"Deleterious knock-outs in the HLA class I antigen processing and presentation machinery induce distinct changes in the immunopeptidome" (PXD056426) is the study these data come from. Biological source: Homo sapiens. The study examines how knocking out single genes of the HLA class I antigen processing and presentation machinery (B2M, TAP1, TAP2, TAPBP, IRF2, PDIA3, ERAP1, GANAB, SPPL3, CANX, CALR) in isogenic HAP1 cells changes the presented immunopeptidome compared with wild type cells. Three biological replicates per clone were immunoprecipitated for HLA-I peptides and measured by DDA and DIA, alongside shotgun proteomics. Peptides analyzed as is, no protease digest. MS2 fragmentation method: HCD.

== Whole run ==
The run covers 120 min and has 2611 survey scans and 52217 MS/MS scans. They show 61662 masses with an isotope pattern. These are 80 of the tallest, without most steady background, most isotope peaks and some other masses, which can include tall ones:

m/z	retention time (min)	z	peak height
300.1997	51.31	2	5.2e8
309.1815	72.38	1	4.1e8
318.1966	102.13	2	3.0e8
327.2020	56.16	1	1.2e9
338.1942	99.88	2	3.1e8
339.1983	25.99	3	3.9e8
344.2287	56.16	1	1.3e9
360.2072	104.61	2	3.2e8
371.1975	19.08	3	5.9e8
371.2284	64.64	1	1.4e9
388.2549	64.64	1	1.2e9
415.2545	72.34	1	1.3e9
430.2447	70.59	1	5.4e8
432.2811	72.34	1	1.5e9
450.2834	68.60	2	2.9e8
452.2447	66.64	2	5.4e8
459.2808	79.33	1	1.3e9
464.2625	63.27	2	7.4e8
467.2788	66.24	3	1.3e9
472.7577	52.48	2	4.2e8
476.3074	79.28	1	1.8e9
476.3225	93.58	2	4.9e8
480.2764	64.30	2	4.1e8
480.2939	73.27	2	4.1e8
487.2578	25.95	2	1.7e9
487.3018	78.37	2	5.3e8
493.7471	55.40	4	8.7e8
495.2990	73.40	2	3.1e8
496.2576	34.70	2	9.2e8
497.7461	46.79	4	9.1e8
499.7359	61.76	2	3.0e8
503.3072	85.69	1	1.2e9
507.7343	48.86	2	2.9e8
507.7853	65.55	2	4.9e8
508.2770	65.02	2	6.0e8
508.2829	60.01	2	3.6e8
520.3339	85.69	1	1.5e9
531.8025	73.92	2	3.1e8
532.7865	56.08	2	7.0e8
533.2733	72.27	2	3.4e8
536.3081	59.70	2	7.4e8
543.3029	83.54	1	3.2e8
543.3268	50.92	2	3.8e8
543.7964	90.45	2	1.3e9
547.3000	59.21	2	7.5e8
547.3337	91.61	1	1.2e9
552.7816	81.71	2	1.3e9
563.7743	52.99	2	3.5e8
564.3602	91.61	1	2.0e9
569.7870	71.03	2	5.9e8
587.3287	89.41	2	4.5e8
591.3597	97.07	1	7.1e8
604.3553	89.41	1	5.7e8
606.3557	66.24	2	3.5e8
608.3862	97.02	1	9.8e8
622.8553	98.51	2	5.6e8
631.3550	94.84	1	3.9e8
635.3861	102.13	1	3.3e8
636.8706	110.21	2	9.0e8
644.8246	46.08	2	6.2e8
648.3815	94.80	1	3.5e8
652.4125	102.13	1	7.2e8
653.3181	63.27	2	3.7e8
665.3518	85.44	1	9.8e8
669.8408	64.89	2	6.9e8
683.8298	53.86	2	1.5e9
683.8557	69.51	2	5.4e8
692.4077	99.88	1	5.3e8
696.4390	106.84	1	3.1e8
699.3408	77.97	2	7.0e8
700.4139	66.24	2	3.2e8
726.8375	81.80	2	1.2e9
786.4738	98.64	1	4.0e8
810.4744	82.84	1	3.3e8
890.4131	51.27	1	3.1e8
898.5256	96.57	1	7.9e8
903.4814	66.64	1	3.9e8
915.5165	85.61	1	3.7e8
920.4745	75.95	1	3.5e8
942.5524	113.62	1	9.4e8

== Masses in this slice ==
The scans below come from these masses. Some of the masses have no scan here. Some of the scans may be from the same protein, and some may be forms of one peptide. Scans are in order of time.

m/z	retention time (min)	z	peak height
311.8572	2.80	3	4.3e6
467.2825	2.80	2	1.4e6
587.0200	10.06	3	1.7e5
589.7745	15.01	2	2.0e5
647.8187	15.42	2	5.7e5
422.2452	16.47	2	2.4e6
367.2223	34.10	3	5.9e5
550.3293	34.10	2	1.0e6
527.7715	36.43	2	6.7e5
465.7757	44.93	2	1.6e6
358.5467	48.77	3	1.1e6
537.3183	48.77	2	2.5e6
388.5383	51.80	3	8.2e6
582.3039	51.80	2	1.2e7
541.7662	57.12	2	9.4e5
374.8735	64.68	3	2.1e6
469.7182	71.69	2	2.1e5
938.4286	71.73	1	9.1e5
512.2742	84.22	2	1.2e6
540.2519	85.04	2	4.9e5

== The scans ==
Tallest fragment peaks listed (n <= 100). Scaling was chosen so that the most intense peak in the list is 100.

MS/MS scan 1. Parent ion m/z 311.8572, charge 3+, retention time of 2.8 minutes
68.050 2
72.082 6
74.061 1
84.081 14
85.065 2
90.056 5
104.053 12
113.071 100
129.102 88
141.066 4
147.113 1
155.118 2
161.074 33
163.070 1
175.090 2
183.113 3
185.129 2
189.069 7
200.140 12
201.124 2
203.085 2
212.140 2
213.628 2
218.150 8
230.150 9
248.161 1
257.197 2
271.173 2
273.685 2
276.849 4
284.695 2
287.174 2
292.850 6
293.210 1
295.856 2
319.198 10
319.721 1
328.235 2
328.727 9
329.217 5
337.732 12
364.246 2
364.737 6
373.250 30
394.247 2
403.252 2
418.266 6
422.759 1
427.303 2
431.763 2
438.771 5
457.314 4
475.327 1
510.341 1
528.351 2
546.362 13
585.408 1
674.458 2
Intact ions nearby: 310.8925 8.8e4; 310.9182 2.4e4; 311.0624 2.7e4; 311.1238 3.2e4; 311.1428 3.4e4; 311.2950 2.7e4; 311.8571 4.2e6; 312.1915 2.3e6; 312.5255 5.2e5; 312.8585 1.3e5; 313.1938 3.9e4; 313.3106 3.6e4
Assigned peaks: 90.056 y1 +A, 218.150 y2 +K, 319.198 y3 +T, 418.266 y4 +V, 546.362 y5 +K, 273.685 y5^2+, 674.458 y6 +K, 337.732 y6^2+, 373.250 y7^2+ +A, 438.771 y8^2+ +M, 292.850 y8^3+, 189.069 b2 +GM, 422.759 b8^2+, 200.140 y2-H2O, 201.124 y2-NH3, 528.351 y5-H2O, 328.727 y6-H2O^2+, 329.217 y6-NH3^2+, 364.246 y7-H2O^2+, 364.737 y7-NH3^2+, 161.074 a2, 328.235 AKK internal, 427.303 AKKV internal, 457.314 KKVT internal, 72.082 Imm-V, 74.061 Imm-T, 84.081 Imm-K-NH3, 104.053 Imm-M
Proposed peptides:
1. GMAKKVTKA | 0.99
Protein: Histone H1.10 (H1-10, Q92522)

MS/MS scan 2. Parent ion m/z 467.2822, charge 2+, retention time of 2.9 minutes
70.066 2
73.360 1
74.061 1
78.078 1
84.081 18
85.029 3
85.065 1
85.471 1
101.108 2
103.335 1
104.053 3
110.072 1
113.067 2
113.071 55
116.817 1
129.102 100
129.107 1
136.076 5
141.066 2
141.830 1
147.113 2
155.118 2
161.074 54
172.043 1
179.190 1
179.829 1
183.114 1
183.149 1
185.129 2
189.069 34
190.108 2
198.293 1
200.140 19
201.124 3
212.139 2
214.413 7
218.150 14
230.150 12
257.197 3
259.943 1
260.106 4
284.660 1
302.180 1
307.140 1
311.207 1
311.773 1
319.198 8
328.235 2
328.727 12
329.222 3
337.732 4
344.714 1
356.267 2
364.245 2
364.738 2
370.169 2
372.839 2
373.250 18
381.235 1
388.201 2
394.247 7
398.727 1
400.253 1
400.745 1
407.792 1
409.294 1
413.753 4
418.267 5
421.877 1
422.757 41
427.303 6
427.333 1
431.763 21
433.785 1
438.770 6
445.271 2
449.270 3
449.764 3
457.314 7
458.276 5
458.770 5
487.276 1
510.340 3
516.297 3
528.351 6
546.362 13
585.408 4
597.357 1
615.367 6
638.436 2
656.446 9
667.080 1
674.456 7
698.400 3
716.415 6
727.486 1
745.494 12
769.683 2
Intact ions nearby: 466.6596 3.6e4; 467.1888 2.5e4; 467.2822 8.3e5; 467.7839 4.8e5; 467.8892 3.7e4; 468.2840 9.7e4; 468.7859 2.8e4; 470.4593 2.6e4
Same neutral mass as scan 1, in a different charge state and at about the same time. The peaks in common include that scan's y2, y3, y4, y5, y6, y6^2+, y7^2+ and y8^2+.
Assigned peaks: 218.150 y2 +KA, 319.198 y3 +T, 418.267 y4 +V, 546.362 y5 +K, 674.456 y6 +K, 337.732 y6^2+, 745.494 y7 +A, 373.250 y7^2+, 438.770 y8^2+ +M, 189.069 b2 +GM, 260.106 b3 +A, 388.201 b4 +K, 516.297 b5 +K, 615.367 b6 +V, 716.415 b7 +T, 422.757 b8^2+ +K, 200.140 y2-H2O, 201.124 y2-NH3, 400.253 y4-H2O, 528.351 y5-H2O, 656.446 y6-H2O, 328.727 y6-H2O^2+, 329.222 y6-NH3^2+, 727.486 y7-H2O, 364.245 y7-H2O^2+, 364.738 y7-NH3^2+, 597.357 b6-H2O, 698.400 b7-H2O, 413.753 b8-H2O^2+, 161.074 a2, 458.276 p-H2O^2+, 458.770 p-NH3^2+, 212.139 TK-H2O internal, 230.150 TK internal, 257.197 KK internal, 328.235 AKK internal, 356.267 KKV internal, 427.303 AKKV internal, 457.314 KKVT internal, 74.061 Imm-T, 84.081 Imm-K-NH3, 101.108 Imm-K, 104.053 Imm-M
Proposed peptides:
1. GMAKKVTKA | 0.99
Protein: Histone H1.10 (H1-10, Q92522)

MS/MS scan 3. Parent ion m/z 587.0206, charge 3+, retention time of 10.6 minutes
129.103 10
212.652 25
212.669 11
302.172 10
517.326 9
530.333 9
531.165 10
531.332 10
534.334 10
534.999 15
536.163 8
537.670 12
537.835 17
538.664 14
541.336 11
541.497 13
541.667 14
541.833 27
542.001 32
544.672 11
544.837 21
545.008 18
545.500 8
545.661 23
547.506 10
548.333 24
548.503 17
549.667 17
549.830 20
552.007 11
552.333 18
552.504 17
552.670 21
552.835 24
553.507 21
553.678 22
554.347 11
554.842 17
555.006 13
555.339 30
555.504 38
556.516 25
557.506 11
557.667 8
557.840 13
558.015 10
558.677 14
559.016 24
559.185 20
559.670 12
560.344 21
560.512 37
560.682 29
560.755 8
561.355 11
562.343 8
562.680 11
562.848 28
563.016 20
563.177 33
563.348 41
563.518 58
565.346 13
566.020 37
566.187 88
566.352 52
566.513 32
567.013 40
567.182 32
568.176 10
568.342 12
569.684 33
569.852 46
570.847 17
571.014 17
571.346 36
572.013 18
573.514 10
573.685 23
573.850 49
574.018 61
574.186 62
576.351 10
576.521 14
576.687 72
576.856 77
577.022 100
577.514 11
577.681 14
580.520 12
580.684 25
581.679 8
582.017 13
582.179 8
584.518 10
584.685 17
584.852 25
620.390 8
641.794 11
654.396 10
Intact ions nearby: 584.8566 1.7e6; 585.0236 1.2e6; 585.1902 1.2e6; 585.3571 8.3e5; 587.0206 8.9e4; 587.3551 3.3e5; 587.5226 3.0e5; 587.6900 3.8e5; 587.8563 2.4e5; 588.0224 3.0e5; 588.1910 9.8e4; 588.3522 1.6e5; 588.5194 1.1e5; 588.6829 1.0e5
Assigned peaks: no ion series assigned
Proposed peptides: none found

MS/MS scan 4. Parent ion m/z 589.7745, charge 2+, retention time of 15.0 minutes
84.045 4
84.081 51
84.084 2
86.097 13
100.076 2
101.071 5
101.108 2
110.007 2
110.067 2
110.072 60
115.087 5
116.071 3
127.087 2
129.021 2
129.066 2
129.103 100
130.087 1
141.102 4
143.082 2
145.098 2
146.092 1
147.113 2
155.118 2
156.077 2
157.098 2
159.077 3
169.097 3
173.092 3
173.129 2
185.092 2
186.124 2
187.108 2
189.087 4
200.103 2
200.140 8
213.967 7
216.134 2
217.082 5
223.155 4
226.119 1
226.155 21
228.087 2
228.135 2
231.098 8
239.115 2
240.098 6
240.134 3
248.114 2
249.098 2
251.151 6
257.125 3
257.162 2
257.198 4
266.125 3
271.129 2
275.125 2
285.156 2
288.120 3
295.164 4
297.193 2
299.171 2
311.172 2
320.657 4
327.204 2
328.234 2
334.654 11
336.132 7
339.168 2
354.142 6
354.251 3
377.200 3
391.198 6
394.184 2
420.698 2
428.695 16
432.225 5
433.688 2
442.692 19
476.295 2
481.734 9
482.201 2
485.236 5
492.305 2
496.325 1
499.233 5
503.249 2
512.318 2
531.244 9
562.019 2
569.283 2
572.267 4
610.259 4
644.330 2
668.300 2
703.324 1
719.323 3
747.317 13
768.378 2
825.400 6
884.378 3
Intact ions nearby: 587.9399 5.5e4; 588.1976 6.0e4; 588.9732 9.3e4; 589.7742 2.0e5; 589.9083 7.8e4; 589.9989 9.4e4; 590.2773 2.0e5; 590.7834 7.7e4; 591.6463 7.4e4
Assigned peaks: 295.164 y2 +IY, 432.225 y3 +H, 569.283 y4 +H, 768.378 y6 +AQ, 825.400 y7 +G, 481.734 y8^2+ +H, 217.082 b2 +SE, 354.142 b3 +H, 482.201 b5 +GA, 610.259 b6 +Q, 747.317 b7 +H, 884.378 b8 +H, 442.692 b8^2+, 499.233 b9^2+ +I, 336.132 b3-H2O, 433.688 b8-H2O^2+, 189.087 a2, 719.323 a7, 257.125 GAQ internal, 266.125 HGA internal, 394.184 HGAQ internal, 84.045 Imm-E-H2O, 86.097 Imm-L/I, 101.071 Imm-Q, 110.072 Imm-H
Proposed peptides:
1. SEHGAQHHIY | 0.99
Protein: Transcriptional enhancer factor TEF-3 (TEAD4, Q15561) (or a close relative)

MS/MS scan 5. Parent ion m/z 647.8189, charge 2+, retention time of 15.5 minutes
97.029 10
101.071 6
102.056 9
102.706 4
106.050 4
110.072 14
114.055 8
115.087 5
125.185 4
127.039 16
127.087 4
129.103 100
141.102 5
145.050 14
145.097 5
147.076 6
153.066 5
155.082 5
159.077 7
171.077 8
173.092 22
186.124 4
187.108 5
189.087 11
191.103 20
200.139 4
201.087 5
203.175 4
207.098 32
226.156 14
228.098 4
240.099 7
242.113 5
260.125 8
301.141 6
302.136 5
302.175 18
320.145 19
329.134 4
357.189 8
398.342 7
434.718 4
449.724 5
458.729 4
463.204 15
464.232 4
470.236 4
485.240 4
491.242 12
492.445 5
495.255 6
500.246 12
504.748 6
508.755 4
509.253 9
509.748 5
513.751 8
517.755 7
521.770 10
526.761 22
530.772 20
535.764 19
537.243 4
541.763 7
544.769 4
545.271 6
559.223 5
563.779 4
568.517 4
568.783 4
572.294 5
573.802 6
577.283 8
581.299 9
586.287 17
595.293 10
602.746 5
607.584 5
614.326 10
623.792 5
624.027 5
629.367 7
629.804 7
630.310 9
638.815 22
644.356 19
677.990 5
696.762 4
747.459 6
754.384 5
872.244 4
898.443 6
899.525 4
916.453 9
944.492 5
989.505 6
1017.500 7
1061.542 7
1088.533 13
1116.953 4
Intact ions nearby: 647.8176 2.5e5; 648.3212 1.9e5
Assigned peaks: 106.050 y1 +S, 207.098 y2 +T, 114.055 b1 +[Acetyl]-A, 201.087 b2 +S, 357.189 b3 +R, 614.326 b5 +KE, 916.453 b9, 458.729 b9^2+, 1017.500 b10 +T, 509.253 b10^2+, 1088.533 b11 +A, 544.769 b11^2+, 595.293 b12^2+ +T, 189.087 y2-H2O, 260.125 y3-H2O, 754.384 b7-H2O, 898.443 b9-H2O, 449.724 b9-H2O^2+, 500.246 b10-H2O^2+, 535.764 b11-H2O^2+, 586.287 b12-H2O^2+, 173.092 a2, 989.505 a10, 638.815 p-H2O^2+, 102.056 Imm-E, 545.271 b11^2+ M+1
Proposed peptides:
1. [Acetyl]-ASRKEGTGSTATS | 0.99
Protein: Eukaryotic translation initiation factor 3 subunit H (EIF3H, O15372)

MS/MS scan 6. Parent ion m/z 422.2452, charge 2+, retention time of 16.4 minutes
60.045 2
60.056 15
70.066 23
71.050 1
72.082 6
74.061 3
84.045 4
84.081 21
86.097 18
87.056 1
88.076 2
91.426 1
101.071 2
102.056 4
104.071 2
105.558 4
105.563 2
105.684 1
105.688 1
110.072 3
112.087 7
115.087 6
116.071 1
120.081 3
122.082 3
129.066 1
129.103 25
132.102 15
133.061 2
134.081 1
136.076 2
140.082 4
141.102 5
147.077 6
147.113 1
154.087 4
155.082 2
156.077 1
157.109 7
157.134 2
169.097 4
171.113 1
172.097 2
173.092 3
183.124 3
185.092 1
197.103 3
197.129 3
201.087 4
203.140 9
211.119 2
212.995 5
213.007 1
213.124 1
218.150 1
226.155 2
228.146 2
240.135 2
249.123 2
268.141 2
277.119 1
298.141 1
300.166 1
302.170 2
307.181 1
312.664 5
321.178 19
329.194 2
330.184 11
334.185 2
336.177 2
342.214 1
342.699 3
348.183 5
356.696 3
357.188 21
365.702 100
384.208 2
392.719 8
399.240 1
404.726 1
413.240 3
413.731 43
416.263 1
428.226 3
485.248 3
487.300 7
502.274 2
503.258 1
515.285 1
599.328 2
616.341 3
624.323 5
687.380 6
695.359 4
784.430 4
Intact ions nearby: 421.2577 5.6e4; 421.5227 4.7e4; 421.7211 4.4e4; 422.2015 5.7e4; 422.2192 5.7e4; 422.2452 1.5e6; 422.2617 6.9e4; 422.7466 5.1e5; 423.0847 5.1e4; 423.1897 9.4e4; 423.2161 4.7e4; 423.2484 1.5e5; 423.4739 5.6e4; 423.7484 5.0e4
Assigned peaks: 132.102 y1 +L, 203.140 y2 +A, 416.263 y4 +GR, 487.300 y5 +A, 616.341 y6 +E, 687.380 y7 +A, 228.146 b2 +RA, 357.188 b3 +E, 428.226 b4 +A, 485.248 b5 +G, 321.178 b6^2+ +R, 356.696 b7^2+ +A, 342.214 y3-NH3, 399.240 y4-NH3, 211.119 b2-NH3, 624.323 b6-NH3, 312.664 b6-NH3^2+, 695.359 b7-NH3, 348.183 b7-NH3^2+, 329.194 a3, 413.240 p-H2O^2+, 413.731 p-NH3^2+, 84.045 Imm-E-H2O, 86.097 Imm-L/I, 102.056 Imm-E, 112.087 Imm-R-NH3
Proposed peptides:
1. RAEAGRAL | 0.99
Protein: Ubiquitin-conjugating enzyme E2 S (UBE2S, Q16763)

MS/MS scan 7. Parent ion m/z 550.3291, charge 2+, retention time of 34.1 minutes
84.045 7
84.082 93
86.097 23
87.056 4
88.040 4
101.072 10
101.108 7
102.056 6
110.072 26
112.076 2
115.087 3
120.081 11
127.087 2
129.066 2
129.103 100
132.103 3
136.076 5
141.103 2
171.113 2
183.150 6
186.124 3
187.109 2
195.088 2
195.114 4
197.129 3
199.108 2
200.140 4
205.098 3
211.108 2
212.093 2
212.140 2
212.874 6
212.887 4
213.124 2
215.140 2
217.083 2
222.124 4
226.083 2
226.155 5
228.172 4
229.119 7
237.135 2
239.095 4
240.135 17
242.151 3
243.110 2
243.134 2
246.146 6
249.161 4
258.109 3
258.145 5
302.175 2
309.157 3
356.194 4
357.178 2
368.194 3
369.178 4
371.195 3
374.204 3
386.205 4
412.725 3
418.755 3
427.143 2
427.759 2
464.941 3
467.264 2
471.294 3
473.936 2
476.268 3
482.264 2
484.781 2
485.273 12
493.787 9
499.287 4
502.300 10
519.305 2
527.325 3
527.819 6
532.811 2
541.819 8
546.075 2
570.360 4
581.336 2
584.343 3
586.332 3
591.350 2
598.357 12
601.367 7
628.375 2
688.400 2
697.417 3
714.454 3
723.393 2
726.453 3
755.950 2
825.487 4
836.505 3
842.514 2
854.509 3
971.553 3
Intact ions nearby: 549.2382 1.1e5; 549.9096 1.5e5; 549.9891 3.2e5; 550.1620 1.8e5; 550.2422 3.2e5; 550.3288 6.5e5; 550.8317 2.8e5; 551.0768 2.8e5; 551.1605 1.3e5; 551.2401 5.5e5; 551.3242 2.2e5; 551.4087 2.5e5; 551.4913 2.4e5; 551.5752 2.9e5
Assigned peaks: 132.103 y1 +L, 246.146 y2 +N, 374.204 y3 +Q, 502.300 y4 +K, 601.367 y5 +V, 714.454 y6 +I, 842.514 y7 +Q, 971.553 y8 +E, 258.145 b2 +KE, 386.205 b3 +Q, 499.287 b4 +I, 598.357 b5 +V, 726.453 b6 +K, 854.509 b7 +Q, 427.759 b7^2+, 484.781 b8^2+ +N, 229.119 y2-NH3, 356.194 y3-H2O, 357.178 y3-NH3, 485.273 y4-NH3, 584.343 y5-NH3, 825.487 y7-NH3, 240.135 b2-H2O, 368.194 b3-H2O, 369.178 b3-NH3, 482.264 b4-NH3, 581.336 b5-NH3, 836.505 b7-H2O, 418.755 b7-H2O^2+, 476.268 b8-NH3^2+, 101.108 a1, 471.294 a4, 570.360 a5, 541.819 p-NH3^2+, 371.195 EQI internal, 84.045 Imm-E-H2O, 84.082 Imm-K-NH3, 86.097 Imm-L/I, 87.056 Imm-N, 101.072 Imm-Q, 102.056 Imm-E
Proposed peptides:
1. KEQIVKQNL | 0.99
Protein: Kelch-like protein 8 (KLHL8, Q9P2G9)

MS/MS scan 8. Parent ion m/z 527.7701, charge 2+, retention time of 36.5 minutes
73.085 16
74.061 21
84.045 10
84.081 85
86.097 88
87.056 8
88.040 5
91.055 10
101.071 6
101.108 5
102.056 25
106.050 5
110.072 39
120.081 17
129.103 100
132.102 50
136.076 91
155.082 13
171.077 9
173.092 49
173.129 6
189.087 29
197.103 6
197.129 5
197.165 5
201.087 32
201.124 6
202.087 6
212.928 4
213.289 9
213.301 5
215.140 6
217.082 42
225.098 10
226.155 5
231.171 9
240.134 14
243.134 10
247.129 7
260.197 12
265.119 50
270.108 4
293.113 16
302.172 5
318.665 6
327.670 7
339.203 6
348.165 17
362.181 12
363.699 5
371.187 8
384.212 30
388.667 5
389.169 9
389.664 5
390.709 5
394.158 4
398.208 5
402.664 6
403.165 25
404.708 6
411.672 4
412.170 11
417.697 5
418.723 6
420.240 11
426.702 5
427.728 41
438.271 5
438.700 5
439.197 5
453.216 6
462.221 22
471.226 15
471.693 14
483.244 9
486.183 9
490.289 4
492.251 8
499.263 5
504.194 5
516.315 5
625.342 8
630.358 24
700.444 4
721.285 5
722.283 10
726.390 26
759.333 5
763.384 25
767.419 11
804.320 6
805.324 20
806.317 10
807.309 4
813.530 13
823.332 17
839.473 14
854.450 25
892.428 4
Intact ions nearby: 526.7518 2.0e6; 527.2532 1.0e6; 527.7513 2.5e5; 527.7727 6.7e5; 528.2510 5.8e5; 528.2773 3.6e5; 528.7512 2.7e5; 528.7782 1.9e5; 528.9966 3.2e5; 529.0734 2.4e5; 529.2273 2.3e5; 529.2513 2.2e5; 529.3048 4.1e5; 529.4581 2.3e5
Assigned peaks: 132.102 y1 +L, 247.129 y2 +D, 516.315 y4 +RI, 630.358 y5 +N, 767.419 y6 +H, 384.212 y6^2+, 854.450 y7 +S, 427.728 y7^2+, 492.251 y8^2+ +E, 201.087 b2 +AE, 348.165 b6^2+, 404.708 b7^2+ +I, 462.221 b8^2+ +D, 418.723 y7-H2O^2+, 483.244 y8-H2O^2+, 270.108 b3-H2O, 453.216 b8-H2O^2+, 173.092 a2, 499.263 NRID internal, 84.045 Imm-E-H2O, 86.097 Imm-L/I, 87.056 Imm-N, 88.040 Imm-D, 102.056 Imm-E, 110.072 Imm-H
Proposed peptides:
1. AESHNRIDL | 0.99
Protein: Kelch-like protein 8 (KLHL8, Q9P2G9)

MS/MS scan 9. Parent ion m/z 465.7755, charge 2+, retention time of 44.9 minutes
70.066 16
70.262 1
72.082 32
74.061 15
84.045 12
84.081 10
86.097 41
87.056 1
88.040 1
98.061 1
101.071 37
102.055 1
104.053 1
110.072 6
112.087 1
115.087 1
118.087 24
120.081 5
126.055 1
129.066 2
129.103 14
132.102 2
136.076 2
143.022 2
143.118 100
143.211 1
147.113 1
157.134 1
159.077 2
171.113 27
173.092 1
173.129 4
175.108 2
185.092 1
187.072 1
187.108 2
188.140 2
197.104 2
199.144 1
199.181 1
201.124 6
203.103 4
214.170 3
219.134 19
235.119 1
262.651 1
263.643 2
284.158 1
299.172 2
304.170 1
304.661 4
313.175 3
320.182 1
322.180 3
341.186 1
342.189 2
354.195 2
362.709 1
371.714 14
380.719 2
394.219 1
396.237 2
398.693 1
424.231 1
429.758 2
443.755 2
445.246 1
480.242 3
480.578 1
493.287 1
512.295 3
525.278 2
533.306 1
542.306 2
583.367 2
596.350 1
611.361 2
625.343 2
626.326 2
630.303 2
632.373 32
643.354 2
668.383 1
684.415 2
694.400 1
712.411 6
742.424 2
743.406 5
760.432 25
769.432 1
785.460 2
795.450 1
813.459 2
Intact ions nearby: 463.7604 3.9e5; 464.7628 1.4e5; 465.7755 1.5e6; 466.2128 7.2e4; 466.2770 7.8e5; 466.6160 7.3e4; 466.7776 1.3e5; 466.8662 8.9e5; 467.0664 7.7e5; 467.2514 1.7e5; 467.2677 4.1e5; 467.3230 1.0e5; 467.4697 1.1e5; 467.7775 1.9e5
Assigned peaks: 118.087 y1 +V, 219.134 y2 +T, 320.182 y3 +T, 632.373 y6 +GRV, 760.432 y7 +Q, 380.719 y7^2+, 171.113 b2 +GL, 299.172 b3 +Q, 512.295 b5 +GR, 611.361 b6 +V, 712.411 b7 +T, 813.459 b8 +T, 201.124 y2-H2O, 742.424 y7-H2O, 743.406 y7-NH3, 371.714 y7-H2O^2+, 694.400 b7-H2O, 795.450 b8-H2O, 143.118 a2, 583.367 a6, 684.415 a7, 785.460 a8, 175.108 TT-CO internal, 185.092 TT-H2O internal, 203.103 TT internal, 342.189 QGR internal, 72.082 Imm-V, 74.061 Imm-T, 84.045 Imm-Q-NH3, 86.097 Imm-L/I, 101.071 Imm-Q, 112.087 Imm-R-NH3
Proposed peptides:
1. GLQGRVTTV | 0.99
Protein: U7 snRNA-associated Sm-like protein LSm10 (LSM10, Q969L4)

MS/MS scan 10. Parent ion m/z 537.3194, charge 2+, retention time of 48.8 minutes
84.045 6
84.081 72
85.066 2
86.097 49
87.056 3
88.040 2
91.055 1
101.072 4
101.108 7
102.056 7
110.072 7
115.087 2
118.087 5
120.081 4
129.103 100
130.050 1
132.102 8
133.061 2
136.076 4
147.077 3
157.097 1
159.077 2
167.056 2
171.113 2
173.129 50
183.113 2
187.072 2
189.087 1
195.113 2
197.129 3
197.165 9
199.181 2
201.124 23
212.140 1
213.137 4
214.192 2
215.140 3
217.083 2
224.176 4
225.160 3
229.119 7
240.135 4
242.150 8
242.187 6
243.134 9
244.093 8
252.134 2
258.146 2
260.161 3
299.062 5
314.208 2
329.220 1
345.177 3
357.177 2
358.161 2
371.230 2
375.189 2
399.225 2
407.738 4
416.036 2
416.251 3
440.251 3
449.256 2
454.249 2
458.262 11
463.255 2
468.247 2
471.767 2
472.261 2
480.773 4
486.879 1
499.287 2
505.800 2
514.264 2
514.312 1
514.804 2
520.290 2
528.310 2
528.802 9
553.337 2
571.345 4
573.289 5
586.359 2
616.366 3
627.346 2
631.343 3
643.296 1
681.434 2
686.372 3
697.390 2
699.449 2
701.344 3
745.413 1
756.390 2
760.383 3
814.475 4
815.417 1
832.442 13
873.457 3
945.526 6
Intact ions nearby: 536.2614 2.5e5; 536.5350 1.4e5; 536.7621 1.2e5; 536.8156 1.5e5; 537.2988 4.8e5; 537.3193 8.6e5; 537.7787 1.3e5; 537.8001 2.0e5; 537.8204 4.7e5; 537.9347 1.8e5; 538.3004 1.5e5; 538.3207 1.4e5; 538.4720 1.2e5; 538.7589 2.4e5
Assigned peaks: 132.102 y1 +L, 260.161 y2 +Q, 375.189 y3 +D, 616.366 y5 +KI, 745.413 y6 +E, 832.442 y7 +S, 945.526 y8 +L, 242.187 b2 +KL, 329.220 b3 +S, 458.262 b4 +E, 586.359 b5 +K, 814.475 b7 +ID, 407.738 b7^2+, 471.767 b8^2+ +Q, 242.150 y2-H2O, 243.134 y2-NH3, 357.177 y3-H2O, 358.161 y3-NH3, 815.417 y7-NH3, 224.176 b2-H2O, 225.160 b2-NH3, 440.251 b4-H2O, 681.434 b6-H2O, 399.225 b7-NH3^2+, 463.255 b8-NH3^2+, 101.108 a1, 214.192 a2, 528.310 p-H2O^2+, 528.802 p-NH3^2+, 345.177 SEK internal, 371.230 EKI internal, 84.045 Imm-E-H2O, 84.081 Imm-K-NH3, 86.097 Imm-L/I, 88.040 Imm-D, 101.072 Imm-Q, 102.056 Imm-E
Proposed peptides:
1. KLSEKIDQL | 0.90
Protein: E3 ubiquitin-protein ligase TRAF7 (TRAF7, Q6Q0C0)

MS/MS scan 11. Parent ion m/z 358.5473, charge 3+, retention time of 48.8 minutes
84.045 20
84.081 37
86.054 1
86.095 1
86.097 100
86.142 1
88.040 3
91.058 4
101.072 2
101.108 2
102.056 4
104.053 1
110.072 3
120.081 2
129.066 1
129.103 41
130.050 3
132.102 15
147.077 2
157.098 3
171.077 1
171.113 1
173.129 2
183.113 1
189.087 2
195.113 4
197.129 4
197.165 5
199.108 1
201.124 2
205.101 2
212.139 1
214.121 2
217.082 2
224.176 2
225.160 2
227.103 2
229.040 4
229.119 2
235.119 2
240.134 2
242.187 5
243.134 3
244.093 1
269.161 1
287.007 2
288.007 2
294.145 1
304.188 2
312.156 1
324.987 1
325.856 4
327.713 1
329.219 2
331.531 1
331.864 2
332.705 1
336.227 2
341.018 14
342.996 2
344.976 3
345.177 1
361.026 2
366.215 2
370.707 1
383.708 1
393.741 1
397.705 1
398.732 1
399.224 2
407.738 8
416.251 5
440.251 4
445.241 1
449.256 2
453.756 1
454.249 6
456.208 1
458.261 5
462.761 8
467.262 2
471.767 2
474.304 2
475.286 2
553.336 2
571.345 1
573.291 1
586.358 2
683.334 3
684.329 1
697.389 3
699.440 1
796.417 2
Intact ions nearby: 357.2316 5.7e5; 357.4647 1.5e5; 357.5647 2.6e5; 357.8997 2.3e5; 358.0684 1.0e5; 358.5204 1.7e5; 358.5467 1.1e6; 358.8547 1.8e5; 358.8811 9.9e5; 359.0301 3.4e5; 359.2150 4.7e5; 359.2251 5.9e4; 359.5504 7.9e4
Same neutral mass as scan 10, at another charge and at about the same time. The peaks in common include scan 10's b2, b3, b4, b5, b7^2+, b8^2+ and y1.
Assigned peaks: 132.102 y1 +L, 242.187 b2 +KL, 329.219 b3 +S, 458.261 b4 +E, 586.358 b5 +K, 699.440 b6 +I, 407.738 b7^2+ +D, 471.767 b8^2+ +Q, 243.134 y2-NH3, 224.176 b2-H2O, 225.160 b2-NH3, 440.251 b4-H2O, 398.732 b7-H2O^2+, 399.224 b7-NH3^2+, 462.761 b8-H2O^2+, 101.108 a1, 345.177 SEK internal, 84.045 Imm-E-H2O, 84.081 Imm-K-NH3, 86.097 Imm-L/I, 88.040 Imm-D, 101.072 Imm-Q, 102.056 Imm-E
Proposed peptides:
1. KLSEKIDQL | 0.99
Protein: E3 ubiquitin-protein ligase TRAF7 (TRAF7, Q6Q0C0)

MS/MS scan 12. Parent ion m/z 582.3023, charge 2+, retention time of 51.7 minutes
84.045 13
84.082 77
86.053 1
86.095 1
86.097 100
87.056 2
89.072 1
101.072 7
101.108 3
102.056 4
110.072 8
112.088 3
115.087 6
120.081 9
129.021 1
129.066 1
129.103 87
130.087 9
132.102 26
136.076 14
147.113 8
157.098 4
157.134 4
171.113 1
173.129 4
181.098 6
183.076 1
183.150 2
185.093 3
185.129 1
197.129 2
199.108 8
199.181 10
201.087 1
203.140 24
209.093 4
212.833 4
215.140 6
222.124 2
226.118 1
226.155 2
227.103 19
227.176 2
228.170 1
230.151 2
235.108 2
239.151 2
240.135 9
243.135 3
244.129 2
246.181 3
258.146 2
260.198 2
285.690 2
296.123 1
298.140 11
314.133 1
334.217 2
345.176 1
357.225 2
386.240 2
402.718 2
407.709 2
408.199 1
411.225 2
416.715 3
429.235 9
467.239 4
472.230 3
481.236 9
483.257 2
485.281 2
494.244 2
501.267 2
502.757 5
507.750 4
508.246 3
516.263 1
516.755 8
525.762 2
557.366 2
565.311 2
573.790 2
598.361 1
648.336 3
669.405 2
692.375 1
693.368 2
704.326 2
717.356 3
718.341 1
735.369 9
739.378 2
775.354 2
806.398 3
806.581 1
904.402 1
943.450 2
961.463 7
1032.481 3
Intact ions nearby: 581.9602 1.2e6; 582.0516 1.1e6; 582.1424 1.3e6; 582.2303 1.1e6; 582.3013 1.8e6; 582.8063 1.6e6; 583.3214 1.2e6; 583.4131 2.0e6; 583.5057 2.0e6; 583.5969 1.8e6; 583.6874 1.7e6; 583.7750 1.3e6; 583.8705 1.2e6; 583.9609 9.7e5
Assigned peaks: 132.102 y1 +L, 203.140 y2 +A, 429.235 y4 +PE, 516.263 y5 +S, 258.146 b2 +KE, 386.240 b3 +K, 501.267 b4 +D, 648.336 b5 +F, 735.369 b6 +S, 416.715 b7^2+ +P, 961.463 b8 +E, 481.236 b8^2+, 516.755 b9^2+ +A, 185.129 y2-H2O, 411.225 y4-H2O, 240.135 b2-H2O, 483.257 b4-H2O, 717.356 b6-H2O, 718.341 b6-NH3, 407.709 b7-H2O^2+, 408.199 b7-NH3^2+, 943.450 b8-H2O, 472.230 b8-H2O^2+, 507.750 b9-H2O^2+, 508.246 b9-NH3^2+, 101.108 a1, 230.151 a2, 573.790 p-NH3^2+, 296.123 SPE-H2O internal, 298.140 PEA internal, 314.133 SPE internal, 84.045 Imm-E-H2O, 84.082 Imm-K-NH3, 86.097 Imm-L/I, 102.056 Imm-E, 120.081 Imm-F
Proposed peptides:
1. KEKDFSPEAL | 0.99
Protein: Eukaryotic translation initiation factor 3 subunit H (EIF3H, O15372)

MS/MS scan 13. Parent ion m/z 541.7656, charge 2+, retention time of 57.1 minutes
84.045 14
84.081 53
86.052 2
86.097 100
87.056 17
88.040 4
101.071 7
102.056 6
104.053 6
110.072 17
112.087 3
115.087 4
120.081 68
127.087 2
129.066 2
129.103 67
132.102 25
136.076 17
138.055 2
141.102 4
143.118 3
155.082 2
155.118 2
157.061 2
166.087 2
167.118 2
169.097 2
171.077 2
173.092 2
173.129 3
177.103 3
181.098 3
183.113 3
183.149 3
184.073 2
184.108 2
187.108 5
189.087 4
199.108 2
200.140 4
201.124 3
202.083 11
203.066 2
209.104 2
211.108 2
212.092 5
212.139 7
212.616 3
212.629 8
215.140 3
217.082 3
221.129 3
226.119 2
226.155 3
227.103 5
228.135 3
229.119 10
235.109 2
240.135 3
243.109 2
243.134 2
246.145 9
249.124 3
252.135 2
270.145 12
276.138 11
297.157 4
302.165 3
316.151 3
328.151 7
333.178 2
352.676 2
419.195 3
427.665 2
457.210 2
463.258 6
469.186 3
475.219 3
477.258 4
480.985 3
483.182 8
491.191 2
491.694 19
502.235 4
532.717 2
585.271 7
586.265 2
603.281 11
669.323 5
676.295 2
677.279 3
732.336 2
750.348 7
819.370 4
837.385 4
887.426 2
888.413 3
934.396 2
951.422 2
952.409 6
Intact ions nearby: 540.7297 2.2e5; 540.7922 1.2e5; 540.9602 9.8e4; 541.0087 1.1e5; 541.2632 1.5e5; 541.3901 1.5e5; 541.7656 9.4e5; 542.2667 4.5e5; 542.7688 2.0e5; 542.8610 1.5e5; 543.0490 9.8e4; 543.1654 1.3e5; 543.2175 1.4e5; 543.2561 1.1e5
Assigned peaks: 132.102 y1 +L, 246.145 y2 +N, 333.178 y3 +S, 276.138 b2 +KM[Oxidation], 502.235 b4 +PE, 603.281 b5 +T, 750.348 b6 +F, 837.385 b7 +S, 419.195 b7^2+, 951.422 b8 +N, 228.135 y2-H2O, 229.119 y2-NH3, 316.151 y3-NH3, 212.139 b2-CH4SO, 243.109 b4-NH3^2+, 585.271 b5-H2O, 732.336 b6-H2O, 819.370 b7-H2O, 887.426 b8-CH4SO, 934.396 b8-NH3, 328.151 PET internal, 475.219 PETF internal, 676.295 PETFSN internal, 84.045 Imm-E-H2O, 84.081 Imm-K-NH3, 86.097 Imm-L/I, 87.056 Imm-N, 102.056 Imm-E, 104.053 Imm-M, 120.081 Imm-F
Proposed peptides:
1. KM[Oxidation]PETFSNL | 0.99
Protein: NEDD4 family-interacting protein 1 (NDFIP1, Q9BT67)

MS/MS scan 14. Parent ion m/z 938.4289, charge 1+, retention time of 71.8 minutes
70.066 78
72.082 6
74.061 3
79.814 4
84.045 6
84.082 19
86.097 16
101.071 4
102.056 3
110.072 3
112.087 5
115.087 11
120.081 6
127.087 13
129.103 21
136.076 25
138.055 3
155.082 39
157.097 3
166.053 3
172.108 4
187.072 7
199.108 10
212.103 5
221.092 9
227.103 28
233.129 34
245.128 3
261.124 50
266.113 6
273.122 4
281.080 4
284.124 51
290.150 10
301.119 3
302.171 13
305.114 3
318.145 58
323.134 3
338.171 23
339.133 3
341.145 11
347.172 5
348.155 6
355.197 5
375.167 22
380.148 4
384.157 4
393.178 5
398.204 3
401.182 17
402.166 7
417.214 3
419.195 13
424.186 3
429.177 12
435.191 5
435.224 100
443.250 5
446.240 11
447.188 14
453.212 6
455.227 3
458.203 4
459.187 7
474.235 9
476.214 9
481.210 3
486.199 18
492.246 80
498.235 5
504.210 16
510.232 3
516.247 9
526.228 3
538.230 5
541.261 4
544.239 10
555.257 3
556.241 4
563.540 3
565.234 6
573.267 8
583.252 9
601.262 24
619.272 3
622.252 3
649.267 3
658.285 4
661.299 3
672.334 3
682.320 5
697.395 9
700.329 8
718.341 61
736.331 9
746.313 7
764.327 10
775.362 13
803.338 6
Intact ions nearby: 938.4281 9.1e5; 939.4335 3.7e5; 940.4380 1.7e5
Assigned peaks: 338.171 y3 +YGV, 435.224 y4 +P, 492.246 y5 +G, 718.341 y7 +PE, 775.362 y8 +G, 221.092 b2 +YG, 318.145 b3 +P, 447.188 b4 +E, 504.210 b5 +G, 601.262 b6 +P, 764.327 b7 +Y, 157.097 y2-H2O, 417.214 y4-H2O, 700.329 y7-H2O, 429.177 b4-H2O, 486.199 b5-H2O, 583.252 b6-H2O, 746.313 b7-H2O, 803.338 b8-H2O, 290.150 a3, 419.195 a4, 476.214 a5, 573.267 a6, 736.331 a7, 127.087 GP-CO internal, 155.082 GP internal, 187.072 EG internal, 199.108 PE-CO internal, 227.103 PE internal, 233.129 PY-CO internal, 261.124 PY internal, 266.113 GPE-H2O internal, 284.124 GPE internal, 341.145 GPEG internal, 375.167 GPYG internal, 544.239 PEGPY internal, 70.066 Imm-P, 72.082 Imm-V, 84.045 Imm-E-H2O, 102.056 Imm-E, 136.076 Imm-Y
Proposed peptides:
1. YGPEGPYGV | 0.99
Protein: Membrane-associated progesterone receptor component 1 (PGRMC1, O00264)

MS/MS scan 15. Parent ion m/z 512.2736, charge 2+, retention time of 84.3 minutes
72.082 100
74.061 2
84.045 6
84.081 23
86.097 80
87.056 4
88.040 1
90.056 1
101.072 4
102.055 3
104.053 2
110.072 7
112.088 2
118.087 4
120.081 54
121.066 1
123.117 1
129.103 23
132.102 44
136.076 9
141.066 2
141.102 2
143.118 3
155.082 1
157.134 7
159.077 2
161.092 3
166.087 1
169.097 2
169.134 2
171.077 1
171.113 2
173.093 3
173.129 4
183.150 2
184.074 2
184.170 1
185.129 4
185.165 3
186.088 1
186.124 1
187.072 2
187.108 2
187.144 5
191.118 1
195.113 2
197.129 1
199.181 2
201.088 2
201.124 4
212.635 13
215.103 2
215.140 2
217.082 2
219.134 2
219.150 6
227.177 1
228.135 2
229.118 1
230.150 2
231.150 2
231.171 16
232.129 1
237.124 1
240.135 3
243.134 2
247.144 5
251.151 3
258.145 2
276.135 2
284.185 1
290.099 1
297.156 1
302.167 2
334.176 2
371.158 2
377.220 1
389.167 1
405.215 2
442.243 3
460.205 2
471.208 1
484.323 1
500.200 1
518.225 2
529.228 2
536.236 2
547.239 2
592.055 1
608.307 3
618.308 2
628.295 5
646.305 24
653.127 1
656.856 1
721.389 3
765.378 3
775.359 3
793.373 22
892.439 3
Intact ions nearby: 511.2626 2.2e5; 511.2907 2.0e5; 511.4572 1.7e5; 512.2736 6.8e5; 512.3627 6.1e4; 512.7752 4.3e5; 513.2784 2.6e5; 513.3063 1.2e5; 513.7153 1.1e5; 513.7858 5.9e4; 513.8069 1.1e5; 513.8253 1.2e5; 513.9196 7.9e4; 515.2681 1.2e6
Assigned peaks: 132.102 y1 +L, 231.171 y2 +V, 258.145 b2 +KE, 460.205 b4 +SD, 547.239 b5 +S, 646.305 b6 +V, 793.373 b7 +F, 892.439 b8 +V, 240.135 b2-H2O, 529.228 b5-H2O, 628.295 b6-H2O, 775.359 b7-H2O, 230.150 a2, 618.308 a6, 765.378 a7, 169.097 SV-H2O internal, 187.108 SV internal, 217.082 ES internal, 219.150 VF-CO internal, 247.144 VF internal, 290.099 SDS internal, 334.176 SVF internal, 389.167 SDSV internal, 72.082 Imm-V, 84.045 Imm-E-H2O, 84.081 Imm-K-NH3, 86.097 Imm-L/I, 88.040 Imm-D, 102.055 Imm-E, 120.081 Imm-F
Proposed peptides:
1. KESDSVFVL | 0.99
Protein: Immunoglobulin superfamily member 3 (IGSF3, O75054)

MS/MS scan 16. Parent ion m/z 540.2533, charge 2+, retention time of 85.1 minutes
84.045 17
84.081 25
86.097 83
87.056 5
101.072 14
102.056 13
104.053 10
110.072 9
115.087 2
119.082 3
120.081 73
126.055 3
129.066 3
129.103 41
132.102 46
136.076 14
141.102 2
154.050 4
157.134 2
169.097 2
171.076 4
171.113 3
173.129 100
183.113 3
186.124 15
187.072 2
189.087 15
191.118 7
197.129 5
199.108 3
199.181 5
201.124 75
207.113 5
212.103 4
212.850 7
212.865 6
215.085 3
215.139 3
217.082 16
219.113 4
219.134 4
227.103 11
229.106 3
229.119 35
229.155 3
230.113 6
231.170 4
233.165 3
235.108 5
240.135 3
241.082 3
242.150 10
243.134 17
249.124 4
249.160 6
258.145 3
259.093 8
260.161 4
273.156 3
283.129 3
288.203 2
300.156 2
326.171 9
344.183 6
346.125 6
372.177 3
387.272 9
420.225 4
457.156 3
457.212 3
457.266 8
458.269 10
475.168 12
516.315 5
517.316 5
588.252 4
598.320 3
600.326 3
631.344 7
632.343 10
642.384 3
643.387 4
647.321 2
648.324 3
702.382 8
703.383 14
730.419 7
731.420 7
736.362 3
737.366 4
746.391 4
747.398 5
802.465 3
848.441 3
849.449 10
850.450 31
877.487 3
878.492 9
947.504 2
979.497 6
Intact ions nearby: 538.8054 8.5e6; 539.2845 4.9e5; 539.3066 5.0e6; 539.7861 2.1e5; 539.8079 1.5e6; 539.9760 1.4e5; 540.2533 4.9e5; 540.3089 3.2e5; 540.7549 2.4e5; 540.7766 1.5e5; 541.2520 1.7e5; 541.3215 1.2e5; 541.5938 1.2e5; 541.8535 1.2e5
Assigned peaks: 132.102 y1 +L, 260.161 y2 +Q, 217.082 b2 +SE, 346.125 b3 +E, 475.168 b4 +E, 588.252 b5 +I, 242.150 y2-H2O, 243.134 y2-NH3, 344.183 y3-NH3, 457.156 b4-H2O, 189.087 a2, 372.177 EEI internal, 84.045 Imm-E-H2O, 86.097 Imm-L/I, 101.072 Imm-Q, 102.056 Imm-E, 104.053 Imm-M
Proposed peptides:
1. SEEEIMTQL | 0.99
Protein: Sister chromatid cohesion protein DCC1 (DSCC1, Q9BVC3)
Probably co-isolated: VEFADEVRL (2+), giving 229.119 b2, 288.203 y2, 387.272 y3, 516.315 y4, 631.344 y5, 702.382 y6, 849.449 y7

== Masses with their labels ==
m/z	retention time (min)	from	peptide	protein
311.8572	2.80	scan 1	GMAKKVTKA	H1-10
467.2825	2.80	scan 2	GMAKKVTKA	H1-10
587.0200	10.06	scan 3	unknown	-
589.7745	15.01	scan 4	SEHGAQHHIY	TEAD4 (or a close relative)
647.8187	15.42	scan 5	[Acetyl]-ASRKEGTGSTATS	EIF3H
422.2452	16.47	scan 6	RAEAGRAL	UBE2S
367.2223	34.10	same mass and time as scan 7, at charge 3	KEQIVKQNL	KLHL8
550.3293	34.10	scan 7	KEQIVKQNL	KLHL8
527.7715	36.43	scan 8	AESHNRIDL	KLHL8
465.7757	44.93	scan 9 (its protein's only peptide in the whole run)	GLQGRVTTV	LSM10 (rests on one peptide)
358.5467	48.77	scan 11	KLSEKIDQL	TRAF7
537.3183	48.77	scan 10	KLSEKIDQL	TRAF7
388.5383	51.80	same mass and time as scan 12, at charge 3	KEKDFSPEAL	EIF3H
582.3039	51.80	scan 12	KEKDFSPEAL	EIF3H
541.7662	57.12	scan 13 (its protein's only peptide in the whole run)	KM[Oxidation]PETFSNL	NDFIP1 (rests on one peptide)
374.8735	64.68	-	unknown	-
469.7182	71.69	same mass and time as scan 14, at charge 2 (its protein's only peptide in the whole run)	YGPEGPYGV	PGRMC1 (rests on one peptide)
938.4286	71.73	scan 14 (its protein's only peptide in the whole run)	YGPEGPYGV	PGRMC1 (rests on one peptide)
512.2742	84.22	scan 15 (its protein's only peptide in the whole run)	KESDSVFVL	IGSF3 (rests on one peptide)
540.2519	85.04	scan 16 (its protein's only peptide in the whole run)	SEEEIMTQL	DSCC1 (rests on one peptide)

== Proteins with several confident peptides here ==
- Scans 5 and 12: 2 peptides of Eukaryotic translation initiation factor 3 subunit H (EIF3H, O15372). These scans cover residues 2-14 and 178-187 of its 352 residues.
- Scans 7 and 8: 2 peptides of Kelch-like protein 8 (KLHL8, Q9P2G9). These scans cover residues 176-184 and 272-280 of its 620 residues.